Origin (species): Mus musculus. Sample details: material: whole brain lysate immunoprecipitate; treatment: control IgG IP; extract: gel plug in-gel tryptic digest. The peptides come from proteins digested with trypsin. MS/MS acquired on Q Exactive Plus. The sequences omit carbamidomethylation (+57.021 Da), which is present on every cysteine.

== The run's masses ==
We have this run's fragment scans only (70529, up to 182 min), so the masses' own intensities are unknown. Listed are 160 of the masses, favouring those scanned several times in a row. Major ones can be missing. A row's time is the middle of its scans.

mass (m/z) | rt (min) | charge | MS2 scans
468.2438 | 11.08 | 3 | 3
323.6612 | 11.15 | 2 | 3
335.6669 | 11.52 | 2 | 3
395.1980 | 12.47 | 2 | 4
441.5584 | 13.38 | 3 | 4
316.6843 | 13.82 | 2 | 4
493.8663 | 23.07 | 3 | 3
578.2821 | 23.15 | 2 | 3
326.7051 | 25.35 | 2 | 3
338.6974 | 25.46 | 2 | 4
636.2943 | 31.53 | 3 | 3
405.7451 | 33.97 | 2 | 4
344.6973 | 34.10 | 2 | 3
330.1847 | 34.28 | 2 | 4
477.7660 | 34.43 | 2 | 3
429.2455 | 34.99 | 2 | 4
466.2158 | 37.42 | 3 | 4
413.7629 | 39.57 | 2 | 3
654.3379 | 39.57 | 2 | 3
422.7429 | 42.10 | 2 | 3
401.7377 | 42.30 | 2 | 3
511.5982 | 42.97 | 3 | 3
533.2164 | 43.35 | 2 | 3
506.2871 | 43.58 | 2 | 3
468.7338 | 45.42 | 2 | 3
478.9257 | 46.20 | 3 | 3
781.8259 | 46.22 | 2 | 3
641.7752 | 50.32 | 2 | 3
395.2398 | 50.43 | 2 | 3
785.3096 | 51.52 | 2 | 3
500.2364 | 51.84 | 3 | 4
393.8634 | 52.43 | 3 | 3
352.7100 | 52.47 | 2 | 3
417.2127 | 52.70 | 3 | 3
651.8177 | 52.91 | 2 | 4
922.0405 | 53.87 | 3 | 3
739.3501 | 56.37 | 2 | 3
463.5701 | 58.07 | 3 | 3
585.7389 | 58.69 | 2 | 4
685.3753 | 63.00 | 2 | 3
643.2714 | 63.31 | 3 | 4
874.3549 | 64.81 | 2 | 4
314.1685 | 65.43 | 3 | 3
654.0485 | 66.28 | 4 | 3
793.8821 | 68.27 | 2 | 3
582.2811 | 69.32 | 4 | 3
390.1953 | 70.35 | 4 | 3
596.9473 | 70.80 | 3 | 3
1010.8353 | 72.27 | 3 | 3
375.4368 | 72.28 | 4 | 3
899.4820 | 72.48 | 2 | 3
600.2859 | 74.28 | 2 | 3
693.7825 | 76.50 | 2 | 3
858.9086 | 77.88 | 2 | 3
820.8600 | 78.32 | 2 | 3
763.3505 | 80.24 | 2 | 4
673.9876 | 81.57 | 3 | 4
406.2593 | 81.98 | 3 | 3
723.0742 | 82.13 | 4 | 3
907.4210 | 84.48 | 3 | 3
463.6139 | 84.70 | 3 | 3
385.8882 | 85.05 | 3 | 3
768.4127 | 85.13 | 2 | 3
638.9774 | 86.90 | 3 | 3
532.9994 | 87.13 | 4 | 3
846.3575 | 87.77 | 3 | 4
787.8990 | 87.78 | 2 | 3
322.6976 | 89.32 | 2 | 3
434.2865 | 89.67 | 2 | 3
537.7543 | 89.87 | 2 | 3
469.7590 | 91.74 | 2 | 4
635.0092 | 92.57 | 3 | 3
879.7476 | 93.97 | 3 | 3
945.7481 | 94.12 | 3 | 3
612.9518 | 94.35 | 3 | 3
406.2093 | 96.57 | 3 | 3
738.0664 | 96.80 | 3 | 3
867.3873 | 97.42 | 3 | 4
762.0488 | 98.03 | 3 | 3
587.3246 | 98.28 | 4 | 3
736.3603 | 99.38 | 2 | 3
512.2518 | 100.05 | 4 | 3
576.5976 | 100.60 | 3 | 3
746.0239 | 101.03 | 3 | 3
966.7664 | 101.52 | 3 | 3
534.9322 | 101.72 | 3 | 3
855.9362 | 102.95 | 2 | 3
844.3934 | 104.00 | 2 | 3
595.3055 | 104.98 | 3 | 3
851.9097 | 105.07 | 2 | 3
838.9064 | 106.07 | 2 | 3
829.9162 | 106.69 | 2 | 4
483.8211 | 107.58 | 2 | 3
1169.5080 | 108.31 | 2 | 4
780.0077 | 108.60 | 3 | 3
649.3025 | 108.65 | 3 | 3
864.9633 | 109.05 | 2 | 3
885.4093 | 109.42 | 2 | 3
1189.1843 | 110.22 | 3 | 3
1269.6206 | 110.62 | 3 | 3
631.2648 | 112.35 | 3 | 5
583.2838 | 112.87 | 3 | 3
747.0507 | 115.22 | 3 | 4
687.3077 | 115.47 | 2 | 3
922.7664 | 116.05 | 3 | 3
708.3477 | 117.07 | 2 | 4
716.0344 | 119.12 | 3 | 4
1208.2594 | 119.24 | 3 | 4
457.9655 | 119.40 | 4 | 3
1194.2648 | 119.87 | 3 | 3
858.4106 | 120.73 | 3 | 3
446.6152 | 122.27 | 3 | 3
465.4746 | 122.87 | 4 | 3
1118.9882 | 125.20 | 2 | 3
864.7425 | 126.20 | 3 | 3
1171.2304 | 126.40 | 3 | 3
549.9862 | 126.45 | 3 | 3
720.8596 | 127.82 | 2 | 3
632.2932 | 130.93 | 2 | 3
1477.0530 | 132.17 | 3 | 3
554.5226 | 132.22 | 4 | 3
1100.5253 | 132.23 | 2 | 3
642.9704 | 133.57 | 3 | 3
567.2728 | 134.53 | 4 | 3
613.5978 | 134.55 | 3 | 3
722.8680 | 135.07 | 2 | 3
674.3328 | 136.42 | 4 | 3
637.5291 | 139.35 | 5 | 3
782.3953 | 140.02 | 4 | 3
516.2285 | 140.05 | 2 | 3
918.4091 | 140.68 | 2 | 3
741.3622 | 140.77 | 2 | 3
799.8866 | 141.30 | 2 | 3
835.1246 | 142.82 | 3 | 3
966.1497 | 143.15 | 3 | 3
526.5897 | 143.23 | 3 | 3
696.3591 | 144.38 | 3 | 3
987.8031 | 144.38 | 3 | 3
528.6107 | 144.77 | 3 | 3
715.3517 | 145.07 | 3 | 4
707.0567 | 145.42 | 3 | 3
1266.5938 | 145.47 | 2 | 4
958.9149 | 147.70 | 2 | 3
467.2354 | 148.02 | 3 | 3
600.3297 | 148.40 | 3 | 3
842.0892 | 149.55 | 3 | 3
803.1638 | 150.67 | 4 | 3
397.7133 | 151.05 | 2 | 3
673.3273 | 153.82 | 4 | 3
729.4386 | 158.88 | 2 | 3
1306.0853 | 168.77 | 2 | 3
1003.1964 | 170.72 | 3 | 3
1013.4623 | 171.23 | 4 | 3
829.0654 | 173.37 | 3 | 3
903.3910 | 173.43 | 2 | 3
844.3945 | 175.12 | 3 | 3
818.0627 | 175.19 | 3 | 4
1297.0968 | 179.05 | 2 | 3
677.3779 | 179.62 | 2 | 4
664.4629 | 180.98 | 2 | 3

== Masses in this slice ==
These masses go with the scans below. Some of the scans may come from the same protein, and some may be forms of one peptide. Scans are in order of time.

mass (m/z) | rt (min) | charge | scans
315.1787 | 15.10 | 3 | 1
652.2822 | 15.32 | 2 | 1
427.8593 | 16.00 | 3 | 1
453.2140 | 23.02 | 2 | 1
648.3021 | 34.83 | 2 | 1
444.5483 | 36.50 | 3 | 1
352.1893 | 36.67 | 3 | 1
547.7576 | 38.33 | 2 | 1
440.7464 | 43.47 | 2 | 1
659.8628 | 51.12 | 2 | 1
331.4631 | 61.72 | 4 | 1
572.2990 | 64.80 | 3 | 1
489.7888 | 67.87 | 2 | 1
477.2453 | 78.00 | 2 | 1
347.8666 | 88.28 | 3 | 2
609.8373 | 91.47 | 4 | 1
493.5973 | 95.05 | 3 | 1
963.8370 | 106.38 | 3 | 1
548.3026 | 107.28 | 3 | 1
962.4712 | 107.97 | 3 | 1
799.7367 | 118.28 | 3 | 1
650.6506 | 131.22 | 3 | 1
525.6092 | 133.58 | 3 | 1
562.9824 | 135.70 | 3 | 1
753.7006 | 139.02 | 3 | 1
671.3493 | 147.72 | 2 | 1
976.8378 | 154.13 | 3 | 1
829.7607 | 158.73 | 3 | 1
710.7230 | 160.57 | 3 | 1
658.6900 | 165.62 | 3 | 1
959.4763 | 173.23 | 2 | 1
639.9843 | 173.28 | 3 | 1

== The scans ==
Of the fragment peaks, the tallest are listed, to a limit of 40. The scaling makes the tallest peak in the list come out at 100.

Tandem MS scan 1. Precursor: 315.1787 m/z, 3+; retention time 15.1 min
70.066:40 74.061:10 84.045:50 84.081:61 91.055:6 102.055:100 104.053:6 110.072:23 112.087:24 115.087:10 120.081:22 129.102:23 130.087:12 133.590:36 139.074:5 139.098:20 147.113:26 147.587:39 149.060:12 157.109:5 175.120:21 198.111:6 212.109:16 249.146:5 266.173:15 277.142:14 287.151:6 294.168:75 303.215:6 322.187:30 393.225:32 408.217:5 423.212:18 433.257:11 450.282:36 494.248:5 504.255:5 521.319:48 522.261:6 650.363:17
Top hit: RHEAFRK
Estimated confidence: firm, 99%
Protein: Spectrin beta chain (Sptbn4, E9PX29)
Peak annotations:
70.066 40 none
74.061 10 y1(2+)
84.045 50 immonium E-H2O
84.081 61 immonium K-NH3
91.055 6 none
102.055 100 immonium E
104.053 6 none
110.072 23 immonium H
112.087 24 immonium R-NH3
115.087 10 none
120.081 22 immonium F
129.102 23 y1-H2O
130.087 12 y1-NH3
133.590 36 none
139.074 5 b2-NH3(2+)
139.098 20 none
147.113 26 y1
147.587 39 b2(2+)
149.060 12 none
157.109 5 none
175.120 21 none
198.111 6 none
212.109 16 b3(2+)
249.146 5 none
266.173 15 a2
277.142 14 b2-NH3
287.151 6 none
294.168 75 b2
303.215 6 y2
322.187 30 none
393.225 32 none
408.217 5 none
423.212 18 b3
433.257 11 y3-NH3
450.282 36 y3
494.248 5 b4
504.255 5 int(EAFR)
521.319 48 y4
522.261 6 none
650.363 17 y5

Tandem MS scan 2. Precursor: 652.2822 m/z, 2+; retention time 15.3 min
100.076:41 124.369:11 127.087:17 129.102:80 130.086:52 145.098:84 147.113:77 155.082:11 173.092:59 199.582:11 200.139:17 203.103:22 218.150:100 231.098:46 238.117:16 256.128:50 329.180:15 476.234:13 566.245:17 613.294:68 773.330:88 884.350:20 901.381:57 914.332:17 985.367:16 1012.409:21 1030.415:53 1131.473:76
Top hit: ATTEQCHEEAK
Estimated confidence: firm, 99%
Protein: Protein cordon-bleu (Cobl, Q5NBX1)
Peak annotations:
100.076 41 none
124.369 11 none
127.087 17 none
129.102 80 y1-H2O
130.086 52 y1-NH3
145.098 84 a2
147.113 77 y1
155.082 11 b2-H2O
173.092 59 b2
199.582 11 none
200.139 17 y2-H2O
203.103 22 int(TT)
218.150 100 y2
231.098 46 int(TE)
238.117 16 none
256.128 50 b3-H2O
329.180 15 y3-H2O
476.234 13 y4
566.245 17 y9(2+)
613.294 68 y5
773.330 88 y6
884.350 20 y7-NH3
901.381 57 y7
914.332 17 none
985.367 16 none
1012.409 21 y8-H2O
1030.415 53 y8
1131.473 76 y9

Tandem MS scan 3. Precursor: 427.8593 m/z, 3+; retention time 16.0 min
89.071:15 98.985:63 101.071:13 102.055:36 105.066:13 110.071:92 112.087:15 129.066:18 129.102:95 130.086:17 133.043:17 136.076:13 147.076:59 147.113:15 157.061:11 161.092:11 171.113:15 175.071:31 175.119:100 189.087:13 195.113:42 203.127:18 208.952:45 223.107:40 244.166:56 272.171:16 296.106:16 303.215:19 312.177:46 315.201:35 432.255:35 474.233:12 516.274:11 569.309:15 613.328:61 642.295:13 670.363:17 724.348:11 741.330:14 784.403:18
Top hit: SSCYNTHEKR
Estimated confidence: firm, 99%
Protein: Glutamate receptor ionotropic, NMDA 2B (Grin2b, Q01097)
Peak annotations:
89.071 15 none
98.985 63 none
101.071 13 none
102.055 36 immonium E
105.066 13 none
110.071 92 immonium H
112.087 15 immonium R-NH3
129.066 18 none
129.102 95 none
130.086 17 none
133.043 17 immonium C(cam)
136.076 13 immonium Y
147.076 59 a2
147.113 15 none
157.061 11 b2-H2O
161.092 11 none
171.113 15 none
175.071 31 b2
175.119 100 y1
189.087 13 none
195.113 42 none
203.127 18 none
208.952 45 none
223.107 40 none
244.166 56 none
272.171 16 none
296.106 16 none
303.215 19 y2
312.177 46 none
315.201 35 none
432.255 35 y3
474.233 12 y7(2+)
516.274 11 none
569.309 15 y4
613.328 61 none
642.295 13 none
670.363 17 y5
724.348 11 none
741.330 14 none
784.403 18 y6

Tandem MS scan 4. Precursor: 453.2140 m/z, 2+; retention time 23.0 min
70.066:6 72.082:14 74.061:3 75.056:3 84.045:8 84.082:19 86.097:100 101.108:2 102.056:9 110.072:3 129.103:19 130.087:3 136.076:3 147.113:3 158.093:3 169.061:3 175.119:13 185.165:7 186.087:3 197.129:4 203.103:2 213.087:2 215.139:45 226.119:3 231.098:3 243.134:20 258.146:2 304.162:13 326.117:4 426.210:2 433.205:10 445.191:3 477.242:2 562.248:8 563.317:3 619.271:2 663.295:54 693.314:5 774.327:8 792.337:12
Top hit: LETEEER
Estimated confidence: firm, 99%
Protein: Beta-adrenergic receptor kinase 1 (Grk2, Q99MK8)
Peak annotations:
70.066 6 none
72.082 14 none
74.061 3 immonium T
75.056 3 none
84.045 8 immonium E-H2O
84.082 19 none
86.097 100 immonium L/I
101.108 2 none
102.056 9 immonium E
110.072 3 none
129.103 19 none
130.087 3 none
136.076 3 none
147.113 3 none
158.093 3 y1-NH3
169.061 3 none
175.119 13 y1
185.165 7 none
186.087 3 none
197.129 4 none
203.103 2 int(ET-CO)
213.087 2 int(ET-H2O)
215.139 45 a2
226.119 3 none
231.098 3 int(ET)
243.134 20 b2
258.146 2 none
304.162 13 y2
326.117 4 none
426.210 2 none
433.205 10 y3
445.191 3 none
477.242 2 none
562.248 8 y4
563.317 3 none
619.271 2 none
663.295 54 y5
693.314 5 none
774.327 8 y6-H2O
792.337 12 y6

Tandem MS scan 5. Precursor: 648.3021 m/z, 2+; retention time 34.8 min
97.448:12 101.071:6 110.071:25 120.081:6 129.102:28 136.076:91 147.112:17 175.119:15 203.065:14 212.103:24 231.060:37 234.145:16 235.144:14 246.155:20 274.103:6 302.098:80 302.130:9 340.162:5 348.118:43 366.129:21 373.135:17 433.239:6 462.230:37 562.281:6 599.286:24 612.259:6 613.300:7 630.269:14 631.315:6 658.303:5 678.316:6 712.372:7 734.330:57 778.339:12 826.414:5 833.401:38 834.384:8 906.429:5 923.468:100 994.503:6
Top hit: DDAAPNLHSEAR
Estimated confidence: firm, 99%
Protein: Protein cordon-bleu (Cobl, Q5NBX1)
Peak annotations:
97.448 12 none
101.071 6 none
110.071 25 immonium H
120.081 6 none
129.102 28 none
136.076 91 none
147.112 17 none
175.119 15 y1
203.065 14 a2
212.103 24 int(PN)
231.060 37 b2
234.145 16 none
235.144 14 none
246.155 20 y2
274.103 6 a3
302.098 80 b3
302.130 9 none
340.162 5 none
348.118 43 none
366.129 21 none
373.135 17 b4
433.239 6 none
462.230 37 y4
562.281 6 none
599.286 24 y5
612.259 6 none
613.300 7 none
630.269 14 none
631.315 6 none
658.303 5 none
678.316 6 int(PNLHSE)
712.372 7 y6
734.330 57 none
778.339 12 none
826.414 5 y7
833.401 38 none
834.384 8 none
906.429 5 none
923.468 100 y8
994.503 6 y9

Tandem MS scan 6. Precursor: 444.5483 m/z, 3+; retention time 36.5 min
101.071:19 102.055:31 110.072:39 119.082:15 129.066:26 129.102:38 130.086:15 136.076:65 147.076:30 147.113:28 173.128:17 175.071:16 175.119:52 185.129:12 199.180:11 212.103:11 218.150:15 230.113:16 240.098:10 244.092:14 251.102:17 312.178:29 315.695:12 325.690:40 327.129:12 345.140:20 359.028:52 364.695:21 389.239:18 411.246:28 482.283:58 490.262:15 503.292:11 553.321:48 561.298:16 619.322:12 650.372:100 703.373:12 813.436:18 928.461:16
Top hit: SSTQDYPAAVHR
Estimated confidence: firm, 99%
Protein: Protein cordon-bleu (Cobl, Q5NBX1)
Peak annotations:
101.071 19 immonium Q
102.055 31 none
110.072 39 immonium H
119.082 15 none
129.066 26 none
129.102 38 none
130.086 15 none
136.076 65 immonium Y
147.076 30 a2
147.113 28 none
173.128 17 none
175.071 16 b2
175.119 52 y1
185.129 12 none
199.180 11 none
212.103 11 int(TQ-H2O)
218.150 15 none
230.113 16 int(TQ)
240.098 10 none
244.092 14 int(QD)
251.102 17 none
312.178 29 y2
315.695 12 none
325.690 40 y6(2+)
327.129 12 int(TQD-H2O)
345.140 20 int(TQD)
359.028 52 none
364.695 21 none
389.239 18 none
411.246 28 y3
482.283 58 y4
490.262 15 none
503.292 11 none
553.321 48 y5
561.298 16 none
619.322 12 none
650.372 100 y6
703.373 12 none
813.436 18 y7
928.461 16 y8

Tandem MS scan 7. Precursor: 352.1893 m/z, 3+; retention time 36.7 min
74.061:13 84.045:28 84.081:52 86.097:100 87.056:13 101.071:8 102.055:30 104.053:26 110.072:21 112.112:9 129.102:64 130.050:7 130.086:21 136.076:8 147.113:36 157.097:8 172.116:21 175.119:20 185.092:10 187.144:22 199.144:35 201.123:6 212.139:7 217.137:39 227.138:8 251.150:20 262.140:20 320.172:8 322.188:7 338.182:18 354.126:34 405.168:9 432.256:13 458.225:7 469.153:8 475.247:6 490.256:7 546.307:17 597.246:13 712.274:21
Top hit: IHSLENVDK
Estimated confidence: firm, 99%
Protein: Spectrin beta chain (Sptbn4, E9PX29)
Peak annotations:
74.061 13 y1(2+)
84.045 28 immonium E-H2O
84.081 52 immonium K-NH3
86.097 100 immonium L/I
87.056 13 immonium N
101.071 8 none
102.055 30 immonium E
104.053 26 none
110.072 21 immonium H
112.112 9 none
129.102 64 y1-H2O
130.050 7 none
130.086 21 y1-NH3
136.076 8 none
147.113 36 y1
157.097 8 none
172.116 21 none
175.119 20 none
185.092 10 none
187.144 22 none
199.144 35 none
201.123 6 none
212.139 7 none
217.137 39 none
227.138 8 none
251.150 20 b2
262.140 20 y2
320.172 8 b3-H2O
322.188 7 none
338.182 18 b3
354.126 34 none
405.168 9 none
432.256 13 none
458.225 7 y4-NH3
469.153 8 none
475.247 6 y4
490.256 7 none
546.307 17 none
597.246 13 none
712.274 21 none

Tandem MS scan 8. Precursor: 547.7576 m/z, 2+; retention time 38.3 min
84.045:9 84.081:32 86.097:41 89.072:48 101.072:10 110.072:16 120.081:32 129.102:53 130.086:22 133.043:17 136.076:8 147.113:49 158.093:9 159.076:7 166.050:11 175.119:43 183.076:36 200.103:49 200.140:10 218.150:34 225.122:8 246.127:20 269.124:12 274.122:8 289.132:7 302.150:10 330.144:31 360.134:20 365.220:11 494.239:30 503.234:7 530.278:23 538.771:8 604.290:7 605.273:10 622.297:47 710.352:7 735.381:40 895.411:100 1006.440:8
Top hit: AQCIQSMTR
Estimated confidence: firm, 99%
Protein: Septin-4 (Septin4, P28661)
Peak annotations:
84.045 9 immonium Q-NH3
84.081 32 none
86.097 41 immonium L/I
89.072 48 none
101.072 10 immonium Q
110.072 16 none
120.081 32 none
129.102 53 none
130.086 22 none
133.043 17 immonium C(cam)
136.076 8 none
147.113 49 none
158.093 9 y1-NH3
159.076 7 none
166.050 11 none
175.119 43 y1
183.076 36 b2-NH3
200.103 49 b2
200.140 10 none
218.150 34 none
225.122 8 none
246.127 20 int(CI-CO)
269.124 12 none
274.122 8 int(CI)
289.132 7 none
302.150 10 none
330.144 31 none
360.134 20 b3
365.220 11 none
494.239 30 y4
503.234 7 y8-H2O(2+)
530.278 23 none
538.771 8 none
604.290 7 y5-H2O
605.273 10 y5-NH3
622.297 47 y5
710.352 7 none
735.381 40 y6
895.411 100 y7
1006.440 8 y8-NH3

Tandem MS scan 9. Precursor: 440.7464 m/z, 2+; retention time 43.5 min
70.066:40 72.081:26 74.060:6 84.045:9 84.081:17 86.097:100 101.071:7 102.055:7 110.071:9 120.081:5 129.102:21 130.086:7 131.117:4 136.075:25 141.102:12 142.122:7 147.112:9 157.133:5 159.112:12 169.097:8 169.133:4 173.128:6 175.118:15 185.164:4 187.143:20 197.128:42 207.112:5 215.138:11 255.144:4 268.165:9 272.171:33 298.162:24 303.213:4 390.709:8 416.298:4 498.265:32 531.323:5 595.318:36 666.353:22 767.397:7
Top hit: LTAPPEPR
Estimated confidence: firm, 99%
Protein: Spectrin beta chain (Sptbn4, E9PX29)
Peak annotations:
70.066 40 immonium P
72.081 26 none
74.060 6 immonium T
84.045 9 immonium E-H2O
84.081 17 none
86.097 100 immonium L/I
101.071 7 none
102.055 7 immonium E
110.071 9 none
120.081 5 none
129.102 21 none
130.086 7 none
131.117 4 none
136.075 25 none
141.102 12 int(AP-CO)
142.122 7 none
147.112 9 none
157.133 5 none
159.112 12 none
169.097 8 int(AP)
169.133 4 none
173.128 6 none
175.118 15 y1
185.164 4 none
187.143 20 a2
197.128 42 b2-H2O
207.112 5 none
215.138 11 b2
255.144 4 y2-NH3
268.165 9 b3-H2O
272.171 33 y2
298.162 24 y5(2+)
303.213 4 none
390.709 8 none
416.298 4 none
498.265 32 y4
531.323 5 none
595.318 36 y5
666.353 22 y6
767.397 7 y7

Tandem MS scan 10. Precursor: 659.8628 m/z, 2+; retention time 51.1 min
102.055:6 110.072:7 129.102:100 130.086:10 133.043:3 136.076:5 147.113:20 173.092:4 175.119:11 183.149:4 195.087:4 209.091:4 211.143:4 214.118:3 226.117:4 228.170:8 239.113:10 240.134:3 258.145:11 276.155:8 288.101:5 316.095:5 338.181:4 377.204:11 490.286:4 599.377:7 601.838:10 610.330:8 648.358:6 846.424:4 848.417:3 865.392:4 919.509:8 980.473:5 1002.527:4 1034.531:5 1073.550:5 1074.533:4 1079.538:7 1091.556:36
Top hit: VKGDGTISAITEK
Estimated confidence: firm, 99%
Protein: Sodium- and chloride-dependent GABA transporter 3 (Slc6a11, P31650)
Peak annotations:
102.055 6 immonium E
110.072 7 none
129.102 100 y1-H2O
130.086 10 y1-NH3
133.043 3 none
136.076 5 none
147.113 20 y1
173.092 4 none
175.119 11 none
183.149 4 none
195.087 4 none
209.091 4 none
211.143 4 b2-NH3
214.118 3 none
226.117 4 none
228.170 8 b2
239.113 10 none
240.134 3 none
258.145 11 y2-H2O
276.155 8 y2
288.101 5 none
316.095 5 none
338.181 4 none
377.204 11 y3
490.286 4 y4
599.377 7 none
601.838 10 none
610.330 8 y12(2+)
648.358 6 y6
846.424 4 none
848.417 3 none
865.392 4 none
919.509 8 y9
980.473 5 none
1002.527 4 none
1034.531 5 y10
1073.550 5 y11-H2O
1074.533 4 y11-NH3
1079.538 7 none
1091.556 36 y11

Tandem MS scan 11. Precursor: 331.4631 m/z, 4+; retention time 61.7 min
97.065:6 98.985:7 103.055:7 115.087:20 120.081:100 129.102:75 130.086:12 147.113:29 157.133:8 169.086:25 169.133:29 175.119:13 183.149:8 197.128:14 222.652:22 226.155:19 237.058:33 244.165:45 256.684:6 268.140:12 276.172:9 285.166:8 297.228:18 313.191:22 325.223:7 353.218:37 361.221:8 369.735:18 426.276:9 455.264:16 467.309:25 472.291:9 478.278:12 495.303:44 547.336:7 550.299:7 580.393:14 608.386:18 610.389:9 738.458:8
Top hit: FKPVIQRPLPK
Estimated confidence: firm, 99%
Protein: Protein cordon-bleu (Cobl, Q5NBX1)
Peak annotations:
97.065 6 none
98.985 7 none
103.055 7 none
115.087 20 none
120.081 100 immonium F
129.102 75 y1-H2O
130.086 12 y1-NH3
147.113 29 y1
157.133 8 none
169.086 25 none
169.133 29 none
175.119 13 none
183.149 8 none
197.128 14 none
222.652 22 none
226.155 19 y2-H2O
237.058 33 none
244.165 45 y2
256.684 6 none
268.140 12 none
276.172 9 b2
285.166 8 none
297.228 18 none
313.191 22 none
325.223 7 int(KPV)
353.218 37 none
361.221 8 y6-NH3(2+)
369.735 18 y6(2+)
426.276 9 y7(2+)
455.264 16 b4-NH3
467.309 25 none
472.291 9 b4
478.278 12 none
495.303 44 int(IQRP)
547.336 7 none
550.299 7 none
580.393 14 none
608.386 18 none
610.389 9 none
738.458 8 y6

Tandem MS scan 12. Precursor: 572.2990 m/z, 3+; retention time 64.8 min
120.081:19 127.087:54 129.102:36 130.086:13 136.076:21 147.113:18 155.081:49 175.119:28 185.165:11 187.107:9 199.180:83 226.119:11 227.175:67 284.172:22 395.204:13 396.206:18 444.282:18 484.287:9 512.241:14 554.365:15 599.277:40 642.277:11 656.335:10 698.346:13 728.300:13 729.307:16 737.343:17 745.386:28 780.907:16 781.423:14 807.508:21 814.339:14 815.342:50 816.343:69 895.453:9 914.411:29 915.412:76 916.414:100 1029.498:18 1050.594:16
Top hit: GPASGGTHGGEPLLSLHK
Estimated confidence: good, 90%
Protein: Spectrin beta chain (Sptbn4, E9PX29)
Peak annotations:
120.081 19 none
127.087 54 a2
129.102 36 y1-H2O
130.086 13 y1-NH3
136.076 21 none
147.113 18 y1
155.081 49 b2
175.119 28 none
185.165 11 none
187.107 9 none
199.180 83 none
226.119 11 b3
227.175 67 none
284.172 22 y2
395.204 13 none
396.206 18 none
444.282 18 none
484.287 9 y4
512.241 14 none
554.365 15 none
599.277 40 none
642.277 11 none
656.335 10 none
698.346 13 none
728.300 13 none
729.307 16 none
737.343 17 none
745.386 28 y15(2+)
780.907 16 y16(2+)
781.423 14 none
807.508 21 y7
814.339 14 none
815.342 50 none
816.343 69 none
895.453 9 none
914.411 29 none
915.412 76 none
916.414 100 none
1029.498 18 none
1050.594 16 y10

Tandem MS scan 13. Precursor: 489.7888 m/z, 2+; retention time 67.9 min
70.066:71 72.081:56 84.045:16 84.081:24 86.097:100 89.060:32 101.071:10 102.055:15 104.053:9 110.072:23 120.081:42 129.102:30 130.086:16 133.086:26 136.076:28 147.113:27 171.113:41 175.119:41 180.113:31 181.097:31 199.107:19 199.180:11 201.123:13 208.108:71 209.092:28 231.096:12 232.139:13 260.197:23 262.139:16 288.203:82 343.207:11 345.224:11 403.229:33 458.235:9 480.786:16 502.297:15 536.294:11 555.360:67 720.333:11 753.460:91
Top hit: QPPTPLLGR
Estimated confidence: firm, 99%
Protein: Spectrin beta chain (Sptbn4, E9PX29)
Peak annotations:
70.066 71 immonium P
72.081 56 none
84.045 16 immonium Q-NH3
84.081 24 none
86.097 100 immonium L/I
89.060 32 none
101.071 10 a1
102.055 15 none
104.053 9 none
110.072 23 none
120.081 42 none
129.102 30 none
130.086 16 none
133.086 26 none
136.076 28 none
147.113 27 none
171.113 41 int(LG)
175.119 41 y1
180.113 31 none
181.097 31 int(PT-H2O)
199.107 19 int(PT)
199.180 11 none
201.123 13 none
208.108 71 b2-H2O
209.092 28 b2-NH3
231.096 12 none
232.139 13 y2
260.197 23 none
262.139 16 none
288.203 82 none
343.207 11 none
345.224 11 y3
403.229 33 none
458.235 9 none
480.786 16 p-H2O(2+)
502.297 15 none
536.294 11 none
555.360 67 y5
720.333 11 none
753.460 91 y7

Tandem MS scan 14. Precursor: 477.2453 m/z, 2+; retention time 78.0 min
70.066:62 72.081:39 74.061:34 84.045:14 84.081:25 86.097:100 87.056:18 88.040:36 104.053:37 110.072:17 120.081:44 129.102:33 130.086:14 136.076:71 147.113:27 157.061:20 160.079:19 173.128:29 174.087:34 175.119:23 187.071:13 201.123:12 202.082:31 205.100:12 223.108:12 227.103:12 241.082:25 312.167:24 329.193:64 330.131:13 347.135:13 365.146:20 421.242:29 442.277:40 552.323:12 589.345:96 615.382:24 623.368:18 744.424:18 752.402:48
Top hit: NSYFLPGR
Estimated confidence: firm, 99%
Protein: Protein cordon-bleu (Cobl, Q5NBX1)
Peak annotations:
70.066 62 immonium P
72.081 39 none
74.061 34 none
84.045 14 none
84.081 25 none
86.097 100 immonium L/I
87.056 18 a1
88.040 36 none
104.053 37 none
110.072 17 none
120.081 44 immonium F
129.102 33 none
130.086 14 none
136.076 71 immonium Y
147.113 27 none
157.061 20 none
160.079 19 none
173.128 29 none
174.087 34 a2
175.119 23 y1
187.071 13 none
201.123 12 none
202.082 31 b2
205.100 12 none
223.108 12 none
227.103 12 none
241.082 25 none
312.167 24 y3-NH3
329.193 64 y3
330.131 13 none
347.135 13 b3-H2O
365.146 20 b3
421.242 29 none
442.277 40 y4
552.323 12 none
589.345 96 y5
615.382 24 none
623.368 18 none
744.424 18 none
752.402 48 y6

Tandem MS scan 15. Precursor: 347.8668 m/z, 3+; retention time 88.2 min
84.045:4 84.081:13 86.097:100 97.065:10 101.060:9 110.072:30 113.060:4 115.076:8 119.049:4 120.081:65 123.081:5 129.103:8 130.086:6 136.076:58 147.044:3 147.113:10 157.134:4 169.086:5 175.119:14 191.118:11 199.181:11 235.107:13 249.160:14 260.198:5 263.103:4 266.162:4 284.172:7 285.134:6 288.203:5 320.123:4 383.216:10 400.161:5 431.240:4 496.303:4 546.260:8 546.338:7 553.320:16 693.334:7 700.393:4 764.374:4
Top hit: LIDFGIAHR
Estimated confidence: firm, 99%
Protein: Death-associated protein kinase 3 (Dapk3, O54784)
Peak annotations:
84.045 4 none
84.081 13 none
86.097 100 immonium L/I
97.065 10 none
101.060 9 none
110.072 30 immonium H
113.060 4 none
115.076 8 none
119.049 4 none
120.081 65 immonium F
123.081 5 none
129.103 8 none
130.086 6 none
136.076 58 none
147.044 3 none
147.113 10 none
157.134 4 none
169.086 5 none
175.119 14 y1
191.118 11 none
199.181 11 a2
235.107 13 int(DF-CO)
249.160 14 none
260.198 5 none
263.103 4 int(DF)
266.162 4 none
284.172 7 none
285.134 6 none
288.203 5 none
320.123 4 int(DFG)
383.216 10 y3
400.161 5 none
431.240 4 none
496.303 4 y4
546.260 8 none
546.338 7 none
553.320 16 y5
693.334 7 none
700.393 4 y6
764.374 4 none

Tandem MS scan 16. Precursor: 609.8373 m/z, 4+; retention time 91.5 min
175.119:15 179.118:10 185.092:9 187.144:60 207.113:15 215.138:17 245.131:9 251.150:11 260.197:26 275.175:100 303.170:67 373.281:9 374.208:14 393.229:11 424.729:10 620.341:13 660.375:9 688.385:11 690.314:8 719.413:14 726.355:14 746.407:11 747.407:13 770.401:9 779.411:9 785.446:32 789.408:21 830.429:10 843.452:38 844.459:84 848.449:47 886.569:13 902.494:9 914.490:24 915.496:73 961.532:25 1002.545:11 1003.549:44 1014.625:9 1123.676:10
Top hit: RLEFGKPASEPASPALPSAQGVVK
Estimated confidence: tentative, 60%
Protein: Nuclear distribution protein nudE homolog 1 (Nde1, Q9CZA6), if the peptide is right
Peak annotations:
175.119 15 none
179.118 10 none
185.092 9 none
187.144 60 none
207.113 15 none
215.138 17 none
245.131 9 none
251.150 11 none
260.197 26 none
275.175 100 none
303.170 67 none
373.281 9 none
374.208 14 none
393.229 11 y8(2+)
424.729 10 none
620.341 13 none
660.375 9 none
688.385 11 y7
690.314 8 none
719.413 14 none
726.355 14 none
746.407 11 none
747.407 13 none
770.401 9 none
779.411 9 none
785.446 32 y8
789.408 21 none
830.429 10 none
843.452 38 none
844.459 84 y18-H2O(2+)
848.449 47 none
886.569 13 none
902.494 9 none
914.490 24 none
915.496 73 none
961.532 25 none
1002.545 11 none
1003.549 44 none
1014.625 9 none
1123.676 10 none

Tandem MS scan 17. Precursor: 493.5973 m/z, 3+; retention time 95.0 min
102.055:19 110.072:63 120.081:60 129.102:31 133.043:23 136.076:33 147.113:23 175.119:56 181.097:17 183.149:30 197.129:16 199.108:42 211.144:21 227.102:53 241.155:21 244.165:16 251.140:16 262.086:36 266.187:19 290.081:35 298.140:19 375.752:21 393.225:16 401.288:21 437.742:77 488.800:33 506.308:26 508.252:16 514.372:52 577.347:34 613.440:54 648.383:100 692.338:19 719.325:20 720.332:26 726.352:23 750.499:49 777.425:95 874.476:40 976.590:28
Top hit: CEVNPEHVILLR
Estimated confidence: firm, 99%
Protein: Protein cordon-bleu (Cobl, Q5NBX1)
Peak annotations:
102.055 19 immonium E
110.072 63 immonium H
120.081 60 none
129.102 31 none
133.043 23 a1
136.076 33 none
147.113 23 none
175.119 56 y1
181.097 17 none
183.149 30 none
197.129 16 none
199.108 42 none
211.144 21 none
227.102 53 none
241.155 21 none
244.165 16 none
251.140 16 none
262.086 36 a2
266.187 19 none
290.081 35 b2
298.140 19 none
375.752 21 y6(2+)
393.225 16 none
401.288 21 y3
437.742 77 none
488.800 33 y8(2+)
506.308 26 none
508.252 16 none
514.372 52 y4
577.347 34 none
613.440 54 y5
648.383 100 none
692.338 19 none
719.325 20 none
720.332 26 none
726.352 23 none
750.499 49 y6
777.425 95 none
874.476 40 none
976.590 28 y8
Likely also present: LPEAAFLAR/2 at m/z 494.28, with 211.14 = b2; 506.31 = y4; 577.35 = y5; 648.38 = y6; 777.43 = y7; 874.48 = y8

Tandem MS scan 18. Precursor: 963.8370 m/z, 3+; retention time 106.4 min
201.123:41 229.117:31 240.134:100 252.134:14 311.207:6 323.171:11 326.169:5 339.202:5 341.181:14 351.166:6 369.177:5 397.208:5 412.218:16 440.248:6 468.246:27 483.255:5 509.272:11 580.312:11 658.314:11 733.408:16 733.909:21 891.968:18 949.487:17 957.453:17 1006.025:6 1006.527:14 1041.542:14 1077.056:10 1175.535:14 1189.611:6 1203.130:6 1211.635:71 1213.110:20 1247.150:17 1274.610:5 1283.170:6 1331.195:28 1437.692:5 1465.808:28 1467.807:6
Top hit: VEPAAPTAAALDTTDTPGTPAATELVRPR
Estimated confidence: good, 90%
Protein: Spectrin beta chain (Sptbn4, E9PX29)
Peak annotations:
201.123 41 a2
229.117 31 b2
240.134 100 int(PAA)
252.134 14 none
311.207 6 none
323.171 11 none
326.169 5 b3
339.202 5 none
341.181 14 int(AAPT)
351.166 6 none
369.177 5 int(EPAA)
397.208 5 b4
412.218 16 int(PTAAA)
440.248 6 a5
468.246 27 b5
483.255 5 none
509.272 11 int(PAAPTA)
580.312 11 none
658.314 11 none
733.408 16 y14(2+)
733.909 21 y14(2+) M+1
891.968 18 y17(2+)
949.487 17 y18(2+)
957.453 17 none
1006.025 6 y19(2+)
1006.527 14 y19(2+) M+1
1041.542 14 y20(2+)
1077.056 10 y21(2+)
1175.535 14 none
1189.611 6 none
1203.130 6 y24-NH3(2+)
1211.635 71 y24(2+)
1213.110 20 none
1247.150 17 y25(2+)
1274.610 5 none
1283.170 6 none
1331.195 28 y27(2+)
1437.692 5 none
1465.808 28 y14
1467.807 6 none

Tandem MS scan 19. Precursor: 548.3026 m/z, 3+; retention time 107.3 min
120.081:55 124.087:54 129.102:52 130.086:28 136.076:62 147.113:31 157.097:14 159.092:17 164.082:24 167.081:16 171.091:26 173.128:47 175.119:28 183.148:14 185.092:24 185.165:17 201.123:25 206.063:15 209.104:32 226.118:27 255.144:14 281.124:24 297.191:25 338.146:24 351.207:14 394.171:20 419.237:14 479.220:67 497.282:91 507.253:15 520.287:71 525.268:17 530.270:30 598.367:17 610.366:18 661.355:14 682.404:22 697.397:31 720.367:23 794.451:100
Top hit: EAGPGIPAGVPSLPQPR
Estimated confidence: good, 90%
Protein: Spectrin beta chain (Sptbn4, E9PX29)
Peak annotations:
120.081 55 none
124.087 54 none
129.102 52 none
130.086 28 none
136.076 62 none
147.113 31 none
157.097 14 none
159.092 17 none
164.082 24 none
167.081 16 none
171.091 26 none
173.128 47 none
175.119 28 y1
183.148 14 none
185.092 24 none
185.165 17 none
201.123 25 none
206.063 15 none
209.104 32 none
226.118 27 int(AGP)
255.144 14 y2-NH3
281.124 24 none
297.191 25 none
338.146 24 none
351.207 14 none
394.171 20 b5-H2O
419.237 14 none
479.220 67 none
497.282 91 y4
507.253 15 b6-H2O
520.287 71 none
525.268 17 b6
530.270 30 none
598.367 17 none
610.366 18 y5
661.355 14 none
682.404 22 none
697.397 31 y6
720.367 23 none
794.451 100 y7

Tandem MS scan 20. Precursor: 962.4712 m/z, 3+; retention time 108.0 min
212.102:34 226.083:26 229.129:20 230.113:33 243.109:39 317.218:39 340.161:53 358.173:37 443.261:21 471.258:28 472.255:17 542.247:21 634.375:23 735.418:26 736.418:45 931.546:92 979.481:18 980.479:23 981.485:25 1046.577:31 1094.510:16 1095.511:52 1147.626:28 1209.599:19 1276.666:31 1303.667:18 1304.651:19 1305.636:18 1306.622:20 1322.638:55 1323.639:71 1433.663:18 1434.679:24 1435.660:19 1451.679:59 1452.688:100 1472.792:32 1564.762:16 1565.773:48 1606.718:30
Top hit: NQPTLANTSENENPVETDPTVTSLVSK
Estimated confidence: good, 90%
Protein: Protein cordon-bleu (Cobl, Q5NBX1)
Peak annotations:
212.102 34 none
226.083 26 b2-NH3
229.129 20 none
230.113 33 none
243.109 39 b2
317.218 39 none
340.161 53 b3
358.173 37 none
443.261 21 none
471.258 28 none
472.255 17 none
542.247 21 int(PVETD)
634.375 23 y6
735.418 26 none
736.418 45 none
931.546 92 y9
979.481 18 none
980.479 23 none
981.485 25 none
1046.577 31 y10
1094.510 16 none
1095.511 52 none
1147.626 28 y11
1209.599 19 none
1276.666 31 y12
1303.667 18 none
1304.651 19 none
1305.636 18 none
1306.622 20 none
1322.638 55 none
1323.639 71 none
1433.663 18 none
1434.679 24 none
1435.660 19 none
1451.679 59 none
1452.688 100 none
1472.792 32 y14
1564.762 16 none
1565.773 48 none
1606.718 30 none
Likely also present: AGTQIENIDEDFRDGLK/2 at m/z 960.97, with 230.11 = b3; 317.22 = y3; 358.17 = b4; 471.26 = b5; 735.42 = y6; 979.48 = y8; 1094.51 = y9

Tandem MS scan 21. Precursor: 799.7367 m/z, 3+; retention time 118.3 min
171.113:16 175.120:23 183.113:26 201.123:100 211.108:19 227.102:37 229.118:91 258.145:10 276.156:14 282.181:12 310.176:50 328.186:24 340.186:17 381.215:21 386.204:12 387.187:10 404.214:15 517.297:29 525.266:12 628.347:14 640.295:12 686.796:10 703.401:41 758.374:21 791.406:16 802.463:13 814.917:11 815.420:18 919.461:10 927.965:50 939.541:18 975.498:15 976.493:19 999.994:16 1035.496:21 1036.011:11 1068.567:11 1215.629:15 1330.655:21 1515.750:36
Top hit: EVVAGSPELGQDFEHVSVLQEK
Estimated confidence: firm, 99%
Protein: Spectrin beta chain (Sptbn4, E9PX29)
Peak annotations:
171.113 16 int(VA)
175.120 23 none
183.113 26 none
201.123 100 a2
211.108 19 b2-H2O
227.102 37 int(PE)
229.118 91 b2
258.145 10 y2-H2O
276.156 14 y2
282.181 12 none
310.176 50 b3-H2O
328.186 24 b3
340.186 17 int(PEL)
381.215 21 b4-H2O
386.204 12 y3-H2O
387.187 10 y3-NH3
404.214 15 y3
517.297 29 y4
525.266 12 b6-H2O
628.347 14 none
640.295 12 int(PELGQD)
686.796 10 none
703.401 41 y6
758.374 21 y13(2+)
791.406 16 none
802.463 13 y7
814.917 11 y14(2+)
815.420 18 y14(2+) M+1
919.461 10 y16-NH3(2+)
927.965 50 y16(2+)
939.541 18 y8
975.498 15 none
976.493 19 none
999.994 16 y18(2+)
1035.496 21 y19(2+)
1036.011 11 none
1068.567 11 y9
1215.629 15 y10
1330.655 21 y11
1515.750 36 y13

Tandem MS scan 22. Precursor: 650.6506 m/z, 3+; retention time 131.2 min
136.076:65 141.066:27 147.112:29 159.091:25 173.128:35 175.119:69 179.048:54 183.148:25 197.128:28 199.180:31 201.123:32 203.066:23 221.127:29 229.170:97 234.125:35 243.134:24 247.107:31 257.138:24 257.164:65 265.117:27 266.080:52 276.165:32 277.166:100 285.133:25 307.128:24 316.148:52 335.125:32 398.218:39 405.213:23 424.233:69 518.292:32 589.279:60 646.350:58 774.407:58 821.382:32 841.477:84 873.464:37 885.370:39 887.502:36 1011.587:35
Top hit: EYEAELEAQLQQIETR
Estimated confidence: good, 90%
Protein: Nuclear distribution protein nudE homolog 1 (Nde1, Q9CZA6)
Peak annotations:
136.076 65 immonium Y
141.066 27 none
147.112 29 none
159.091 25 none
173.128 35 none
175.119 69 y1
179.048 54 none
183.148 25 none
197.128 28 none
199.180 31 none
201.123 32 none
203.066 23 none
221.127 29 none
229.170 97 none
234.125 35 none
243.134 24 none
247.107 31 none
257.138 24 none
257.164 65 none
265.117 27 a2
266.080 52 none
276.165 32 y2
277.166 100 none
285.133 25 none
307.128 24 none
316.148 52 none
335.125 32 none
398.218 39 none
405.213 23 y3
424.233 69 none
518.292 32 y4
589.279 60 none
646.350 58 y5
774.407 58 y6
821.382 32 none
841.477 84 none
873.464 37 none
885.370 39 none
887.502 36 y7
1011.587 35 none

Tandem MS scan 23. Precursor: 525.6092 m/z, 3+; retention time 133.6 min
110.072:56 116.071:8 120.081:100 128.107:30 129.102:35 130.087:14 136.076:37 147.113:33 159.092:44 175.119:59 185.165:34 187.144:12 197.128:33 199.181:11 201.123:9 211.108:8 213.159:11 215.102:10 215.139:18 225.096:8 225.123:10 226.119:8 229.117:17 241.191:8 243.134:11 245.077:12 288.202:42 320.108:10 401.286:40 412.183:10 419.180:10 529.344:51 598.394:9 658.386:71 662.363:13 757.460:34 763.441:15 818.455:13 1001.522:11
Top hit: ELGSSVDEVEQLIR via the M+1 peak
Estimated confidence: firm, 99%
Protein: Spectrin beta chain (Sptbn4, E9PX29)
Peak annotations:
110.072 56 none
116.071 8 none
120.081 100 none
128.107 30 none
129.102 35 none
130.087 14 none
136.076 37 none
147.113 33 none
159.092 44 none
175.119 59 y1
185.165 34 none
187.144 12 none
197.128 33 none
199.181 11 none
201.123 9 none
211.108 8 none
213.159 11 none
215.102 10 none
215.139 18 a2
225.096 8 none
225.123 10 b2-H2O
226.119 8 none
229.117 17 none
241.191 8 none
243.134 11 b2
245.077 12 none
288.202 42 y2
320.108 10 none
401.286 40 y3
412.183 10 none
419.180 10 none
529.344 51 y4
598.394 9 none
658.386 71 y5
662.363 13 none
757.460 34 y6
763.441 15 none
818.455 13 none
1001.522 11 y8

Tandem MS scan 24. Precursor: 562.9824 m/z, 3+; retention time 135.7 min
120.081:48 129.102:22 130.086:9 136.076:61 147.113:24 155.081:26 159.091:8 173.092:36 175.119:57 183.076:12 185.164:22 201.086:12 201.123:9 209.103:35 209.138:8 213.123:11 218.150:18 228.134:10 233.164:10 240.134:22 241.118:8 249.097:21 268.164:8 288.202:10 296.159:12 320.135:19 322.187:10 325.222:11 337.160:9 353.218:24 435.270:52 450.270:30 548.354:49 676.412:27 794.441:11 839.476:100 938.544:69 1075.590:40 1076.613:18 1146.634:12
Top hit: EALVQAHVYQLFLR
Estimated confidence: firm, 99%
Protein: Spectrin beta chain (Sptbn4, E9PX29)
Peak annotations:
120.081 48 immonium F
129.102 22 none
130.086 9 none
136.076 61 immonium Y
147.113 24 none
155.081 26 none
159.091 8 none
173.092 36 a2
175.119 57 y1
183.076 12 b2-H2O
185.164 22 none
201.086 12 b2
201.123 9 none
209.103 35 int(AH)
209.138 8 none
213.123 11 none
218.150 18 none
228.134 10 int(VQ)
233.164 10 none
240.134 22 none
241.118 8 none
249.097 21 none
268.164 8 none
288.202 10 y2
296.159 12 b3-H2O
320.135 19 none
322.187 10 none
325.222 11 none
337.160 9 int(QAH)
353.218 24 none
435.270 52 y3
450.270 30 none
548.354 49 y4
676.412 27 y5
794.441 11 none
839.476 100 y6
938.544 69 y7
1075.590 40 none
1076.613 18 none
1146.634 12 y9

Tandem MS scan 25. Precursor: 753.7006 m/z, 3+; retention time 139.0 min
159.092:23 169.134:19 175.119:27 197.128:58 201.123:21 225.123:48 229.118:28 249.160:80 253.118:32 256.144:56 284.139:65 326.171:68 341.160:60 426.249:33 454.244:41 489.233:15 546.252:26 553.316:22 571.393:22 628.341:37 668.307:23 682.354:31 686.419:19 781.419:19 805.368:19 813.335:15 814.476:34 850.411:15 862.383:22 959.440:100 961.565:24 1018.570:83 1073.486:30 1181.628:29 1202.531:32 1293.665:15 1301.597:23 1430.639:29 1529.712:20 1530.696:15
Top hit: LYPWGIVEVENPGHCDFVK
Estimated confidence: firm, 99%
Protein: Septin-4 (Septin4, P28661)
Peak annotations:
159.092 23 immonium W
169.134 19 none
175.119 27 none
197.128 58 y3(2+)
201.123 21 none
225.123 48 none
229.118 28 none
249.160 80 a2
253.118 32 none
256.144 56 none
284.139 65 none
326.171 68 none
341.160 60 int(PWG)
426.249 33 none
454.244 41 int(PWGI)
489.233 15 none
546.252 26 none
553.316 22 int(PWGIV)
571.393 22 none
628.341 37 none
668.307 23 y5
682.354 31 int(PWGIVE)
686.419 19 none
781.419 19 none
805.368 19 y6
813.335 15 none
814.476 34 none
850.411 15 y15(2+)
862.383 22 y7
959.440 100 y8
961.565 24 none
1018.570 83 none
1073.486 30 y9
1181.628 29 none
1202.531 32 y10
1293.665 15 none
1301.597 23 y11
1430.639 29 y12
1529.712 20 y13
1530.696 15 none

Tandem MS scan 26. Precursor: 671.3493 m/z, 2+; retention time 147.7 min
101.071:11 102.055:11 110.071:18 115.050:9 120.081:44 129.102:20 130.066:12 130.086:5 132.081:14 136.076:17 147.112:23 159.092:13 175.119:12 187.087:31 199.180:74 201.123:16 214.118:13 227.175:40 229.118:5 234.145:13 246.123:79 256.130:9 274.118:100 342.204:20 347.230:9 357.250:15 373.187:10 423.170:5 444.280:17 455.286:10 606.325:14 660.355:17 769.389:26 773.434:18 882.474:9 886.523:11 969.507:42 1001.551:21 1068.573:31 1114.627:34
Top hit: SWVSLYCVLSK
Estimated confidence: firm, 99%
Protein: Spectrin beta chain (Sptbn4, E9PX29)
Peak annotations:
101.071 11 none
102.055 11 none
110.071 18 none
115.050 9 none
120.081 44 none
129.102 20 y1-H2O
130.066 12 none
130.086 5 y1-NH3
132.081 14 none
136.076 17 immonium Y
147.112 23 y1
159.092 13 immonium W
175.119 12 none
187.087 31 none
199.180 74 none
201.123 16 int(SL)
214.118 13 none
227.175 40 none
229.118 5 none
234.145 13 y2
246.123 79 a2
256.130 9 none
274.118 100 b2
342.204 20 none
347.230 9 y3
357.250 15 none
373.187 10 b3
423.170 5 int(YCV)
444.280 17 none
455.286 10 none
606.325 14 y5
660.355 17 none
769.389 26 y6
773.434 18 none
882.474 9 y7
886.523 11 none
969.507 42 y8
1001.551 21 none
1068.573 31 y9
1114.627 34 none
Likely also present: IILDLISESPIK/2 at m/z 670.91, with 227.18 = b2; 357.25 = y3; 444.28 = y4; 455.29 = b4; 660.36 = y6; 773.43 = y7; 886.52 = y8; 1001.55 = y9; 1114.63 = y10

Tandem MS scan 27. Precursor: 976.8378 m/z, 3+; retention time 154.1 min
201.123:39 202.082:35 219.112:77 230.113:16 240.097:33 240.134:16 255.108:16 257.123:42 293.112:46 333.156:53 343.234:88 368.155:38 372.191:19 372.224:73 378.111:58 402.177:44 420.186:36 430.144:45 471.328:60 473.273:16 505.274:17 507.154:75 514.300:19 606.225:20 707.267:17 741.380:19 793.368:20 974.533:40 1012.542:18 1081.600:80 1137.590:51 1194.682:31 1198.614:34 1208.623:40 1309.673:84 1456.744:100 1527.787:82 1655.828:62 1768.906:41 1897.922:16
Top hit: FANSLSGVQQQLQAFTAYCTLEKPVK
Estimated confidence: firm, 99%
Protein: Spectrin beta chain (Sptbn4, E9PX29)
Peak annotations:
201.123 39 int(SL)
202.082 35 int(NS)
219.112 77 b2
230.113 16 none
240.097 33 none
240.134 16 none
255.108 16 none
257.123 42 int(QQ)
293.112 46 none
333.156 53 b3
343.234 88 y3
368.155 38 none
372.191 19 none
372.224 73 none
378.111 58 none
402.177 44 b4-H2O
420.186 36 b4
430.144 45 none
471.328 60 y4
473.273 16 none
505.274 17 none
507.154 75 none
514.300 19 none
606.225 20 none
707.267 17 none
741.380 19 none
793.368 20 none
974.533 40 y8
1012.542 18 none
1081.600 80 none
1137.590 51 y9
1194.682 31 none
1198.614 34 y21(2+)
1208.623 40 y10
1309.673 84 y11
1456.744 100 y12
1527.787 82 y13
1655.828 62 y14
1768.906 41 y15
1897.922 16 none

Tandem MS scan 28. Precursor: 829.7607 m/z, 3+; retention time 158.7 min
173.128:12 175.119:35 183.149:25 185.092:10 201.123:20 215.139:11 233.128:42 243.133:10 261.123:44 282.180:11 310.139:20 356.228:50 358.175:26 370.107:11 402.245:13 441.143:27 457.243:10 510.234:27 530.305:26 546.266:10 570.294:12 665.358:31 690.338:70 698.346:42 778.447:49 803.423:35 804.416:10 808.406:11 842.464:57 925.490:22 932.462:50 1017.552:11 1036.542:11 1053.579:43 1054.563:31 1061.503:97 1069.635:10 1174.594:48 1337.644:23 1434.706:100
Top hit: KQVPPDLFQPYIEEICQNLR
Estimated confidence: firm, 99%
Protein: Beta-adrenergic receptor kinase 1 (Grk2, Q99MK8)
Peak annotations:
173.128 12 none
175.119 35 y1
183.149 25 none
185.092 10 none
201.123 20 none
215.139 11 int(IE-CO)
233.128 42 int(PY-CO)
243.133 10 int(IE)
261.123 44 int(PY)
282.180 11 none
310.139 20 int(PPD)
356.228 50 b3
358.175 26 none
370.107 11 none
402.245 13 y3
441.143 27 none
457.243 10 none
510.234 27 none
530.305 26 y4
546.266 10 none
570.294 12 int(PPDLF)
665.358 31 b6
690.338 70 y5
698.346 42 int(PPDLFQ)
778.447 49 b7
803.423 35 y6
804.416 10 none
808.406 11 none
842.464 57 none
925.490 22 none
932.462 50 y7
1017.552 11 none
1036.542 11 b9-NH3
1053.579 43 b9
1054.563 31 none
1061.503 97 y8
1069.635 10 none
1174.594 48 y9
1337.644 23 y10
1434.706 100 y11

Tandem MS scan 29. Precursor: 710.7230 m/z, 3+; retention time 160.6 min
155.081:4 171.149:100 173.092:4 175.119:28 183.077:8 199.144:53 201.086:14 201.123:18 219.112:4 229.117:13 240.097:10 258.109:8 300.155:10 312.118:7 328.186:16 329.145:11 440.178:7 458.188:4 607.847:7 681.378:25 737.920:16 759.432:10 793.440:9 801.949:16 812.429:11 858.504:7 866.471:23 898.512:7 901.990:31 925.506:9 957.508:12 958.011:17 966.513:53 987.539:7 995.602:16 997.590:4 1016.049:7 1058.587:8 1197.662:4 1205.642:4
Top hit: VVEAEQLFAEVTEVAALRR
Estimated confidence: firm, 99%
Protein: Spectrin beta chain (Sptbn4, E9PX29)
Peak annotations:
155.081 4 none
171.149 100 a2
173.092 4 int(EA-CO)
175.119 28 y1
183.077 8 int(EA-H2O)
199.144 53 b2
201.086 14 int(EA)
201.123 18 int(VT)
219.112 4 int(FA)
229.117 13 int(VE)
240.097 10 int(EQ-H2O)
258.109 8 int(EQ)
300.155 10 int(VEA)
312.118 7 none
328.186 16 b3
329.145 11 int(AEQ)
440.178 7 none
458.188 4 int(EAEQ)
607.847 7 y11(2+)
681.378 25 y12(2+)
737.920 16 y13(2+)
759.432 10 none
793.440 9 y14-NH3(2+)
801.949 16 y14(2+)
812.429 11 none
858.504 7 none
866.471 23 y15(2+)
898.512 7 y8-NH3
901.990 31 y16(2+)
925.506 9 none
957.508 12 y17-H2O(2+)
958.011 17 y17-H2O(2+) M+1
966.513 53 y17(2+)
987.539 7 none
995.602 16 none
997.590 4 none
1016.049 7 y18(2+)
1058.587 8 none
1197.662 4 y11-NH3
1205.642 4 none

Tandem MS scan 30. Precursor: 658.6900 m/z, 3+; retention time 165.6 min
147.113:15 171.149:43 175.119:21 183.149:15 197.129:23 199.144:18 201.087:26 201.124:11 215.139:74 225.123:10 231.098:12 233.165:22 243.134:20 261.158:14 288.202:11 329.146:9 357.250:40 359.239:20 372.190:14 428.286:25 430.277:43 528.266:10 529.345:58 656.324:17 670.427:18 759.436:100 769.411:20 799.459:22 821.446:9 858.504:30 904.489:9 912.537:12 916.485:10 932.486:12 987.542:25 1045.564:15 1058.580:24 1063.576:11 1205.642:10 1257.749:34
Top hit: VVEAEQLFAEVTEVAALR
Estimated confidence: firm, 99%
Protein: Spectrin beta chain (Sptbn4, E9PX29)
Peak annotations:
147.113 15 none
171.149 43 a2
175.119 21 y1
183.149 15 none
197.129 23 none
199.144 18 b2
201.087 26 int(EA)
201.124 11 int(VT)
215.139 74 none
225.123 10 none
231.098 12 int(TE)
233.165 22 int(LF-CO)
243.134 20 none
261.158 14 int(LF)
288.202 11 y2
329.146 9 int(AEQ)
357.250 40 none
359.239 20 y3
372.190 14 none
428.286 25 none
430.277 43 y4
528.266 10 b5
529.345 58 y5
656.324 17 b6
670.427 18 none
759.436 100 y7
769.411 20 b7
799.459 22 none
821.446 9 none
858.504 30 y8
904.489 9 none
912.537 12 none
916.485 10 b8
932.486 12 none
987.542 25 y9
1045.564 15 none
1058.580 24 y10
1063.576 11 none
1205.642 10 y11
1257.749 34 none

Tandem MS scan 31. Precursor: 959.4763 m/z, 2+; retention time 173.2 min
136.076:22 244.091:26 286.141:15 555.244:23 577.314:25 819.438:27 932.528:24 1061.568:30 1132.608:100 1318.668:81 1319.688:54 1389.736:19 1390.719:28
Top hit: DGLNEAWAELLELMGTR
Estimated confidence: firm, 99%
Protein: Spectrin beta chain (Sptbn4, E9PX29)
Peak annotations:
136.076 22 none
244.091 26 int(NE)
286.141 15 b3
555.244 23 none
577.314 25 y5
819.438 27 y7
932.528 24 y8
1061.568 30 y9
1132.608 100 y10
1318.668 81 none
1319.688 54 none
1389.736 19 y12
1390.719 28 none

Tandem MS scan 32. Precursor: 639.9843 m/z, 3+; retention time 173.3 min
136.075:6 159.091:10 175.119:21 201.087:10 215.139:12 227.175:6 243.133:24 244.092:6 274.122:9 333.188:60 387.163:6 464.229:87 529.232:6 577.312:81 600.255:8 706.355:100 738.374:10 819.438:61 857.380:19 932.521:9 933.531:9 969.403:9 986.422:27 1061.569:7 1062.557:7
Same neutral mass as scan 31, at another charge and at about the same time. Recurring here: scan 31's y5, y7, y8 and y9.
Top hit: DGLNEAWAELLELMGTR
Estimated confidence: firm, 99%
Protein: Spectrin beta chain (Sptbn4, E9PX29)
Peak annotations:
136.075 6 none
159.091 10 immonium W
175.119 21 y1
201.087 10 int(EA)
215.139 12 int(EL-CO)
227.175 6 int(LL)
243.133 24 int(EL)
244.092 6 int(NE)
274.122 9 none
333.188 60 y3
387.163 6 int(EAW)
464.229 87 y4
529.232 6 none
577.312 81 y5
600.255 8 none
706.355 100 y6
738.374 10 none
819.438 61 y7
857.380 19 b8
932.521 9 y8
933.531 9 y8 M+1
969.403 9 b9-NH3
986.422 27 b9
1061.569 7 y9
1062.557 7 none

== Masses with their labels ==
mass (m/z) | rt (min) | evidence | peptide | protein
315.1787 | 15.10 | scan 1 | RHEAFRK | Sptbn4
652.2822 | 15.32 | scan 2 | ATTEQCHEEAK | Cobl
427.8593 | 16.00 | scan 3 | SSCYNTHEKR | Grin2b
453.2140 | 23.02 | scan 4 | LETEEER | Grk2
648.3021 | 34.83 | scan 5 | DDAAPNLHSEAR | Cobl
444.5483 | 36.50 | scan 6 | SSTQDYPAAVHR | Cobl
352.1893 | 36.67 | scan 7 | IHSLENVDK | Sptbn4
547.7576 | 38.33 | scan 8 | AQCIQSMTR | Septin4
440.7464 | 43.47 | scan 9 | LTAPPEPR | Sptbn4
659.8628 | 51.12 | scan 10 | VKGDGTISAITEK | Slc6a11
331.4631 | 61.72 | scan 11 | FKPVIQRPLPK | Cobl
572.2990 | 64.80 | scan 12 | GPASGGTHGGEPLLSLHK | Sptbn4
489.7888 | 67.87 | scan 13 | QPPTPLLGR | Sptbn4
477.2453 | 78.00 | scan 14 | NSYFLPGR | Cobl
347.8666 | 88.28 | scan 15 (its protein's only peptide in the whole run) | LIDFGIAHR | Dapk3 (rests on one peptide)
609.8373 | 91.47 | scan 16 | RLEFGKPASEPASPALPSAQGVVK (uncertain) | Nde1, if the peptide is right
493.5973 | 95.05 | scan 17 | CEVNPEHVILLR | Cobl
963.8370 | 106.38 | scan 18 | VEPAAPTAAALDTTDTPGTPAATELVRPR | Sptbn4
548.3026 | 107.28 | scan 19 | EAGPGIPAGVPSLPQPR | Sptbn4
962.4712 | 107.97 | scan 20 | NQPTLANTSENENPVETDPTVTSLVSK | Cobl
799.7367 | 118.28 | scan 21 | EVVAGSPELGQDFEHVSVLQEK | Sptbn4
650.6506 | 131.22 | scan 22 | EYEAELEAQLQQIETR | Nde1
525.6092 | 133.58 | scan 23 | ELGSSVDEVEQLIR via the M+1 peak | Sptbn4
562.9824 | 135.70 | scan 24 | EALVQAHVYQLFLR | Sptbn4
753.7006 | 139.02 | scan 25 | LYPWGIVEVENPGHCDFVK | Septin4
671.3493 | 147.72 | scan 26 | SWVSLYCVLSK | Sptbn4
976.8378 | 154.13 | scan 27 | FANSLSGVQQQLQAFTAYCTLEKPVK | Sptbn4
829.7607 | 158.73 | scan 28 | KQVPPDLFQPYIEEICQNLR | Grk2
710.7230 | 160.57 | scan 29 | VVEAEQLFAEVTEVAALRR | Sptbn4
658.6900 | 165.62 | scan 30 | VVEAEQLFAEVTEVAALR | Sptbn4
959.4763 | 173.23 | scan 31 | DGLNEAWAELLELMGTR | Sptbn4
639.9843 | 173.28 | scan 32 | DGLNEAWAELLELMGTR | Sptbn4

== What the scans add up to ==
- Scans 1, 7, 9, 12, 13, 18, 19, 21, 23, 24, 26, 27, 29, 30, 31 and 32: 15 peptides of Spectrin beta chain (Sptbn4, E9PX29). These scans cover residues 118-126, 338-363, 852-870, 1189-1202, 1743-1764, 1806-1822, 1856-1863, 2071-2091, 2119-2127, 2198-2226, 2330-2346, 2438-2448 and 2459-2476 of its 2561 residues.
- Scans 2, 5, 6, 11, 14, 17 and 20: 7 peptides of Protein cordon-bleu (Cobl, Q5NBX1). These scans cover residues 188-199, 686-712, 968-978, 988-999, 1037-1056 and 1171-1181 of its 1337 residues.
- Scans 4 and 28: 2 peptides of Beta-adrenergic receptor kinase 1 (Grk2, Q99MK8). These scans cover residues 95-101 and 139-158 of its 689 residues.
- Scans 8 and 25: 2 peptides of Septin-4 (Septin4, P28661). These scans cover residues 364-382 and 409-417 of its 478 residues.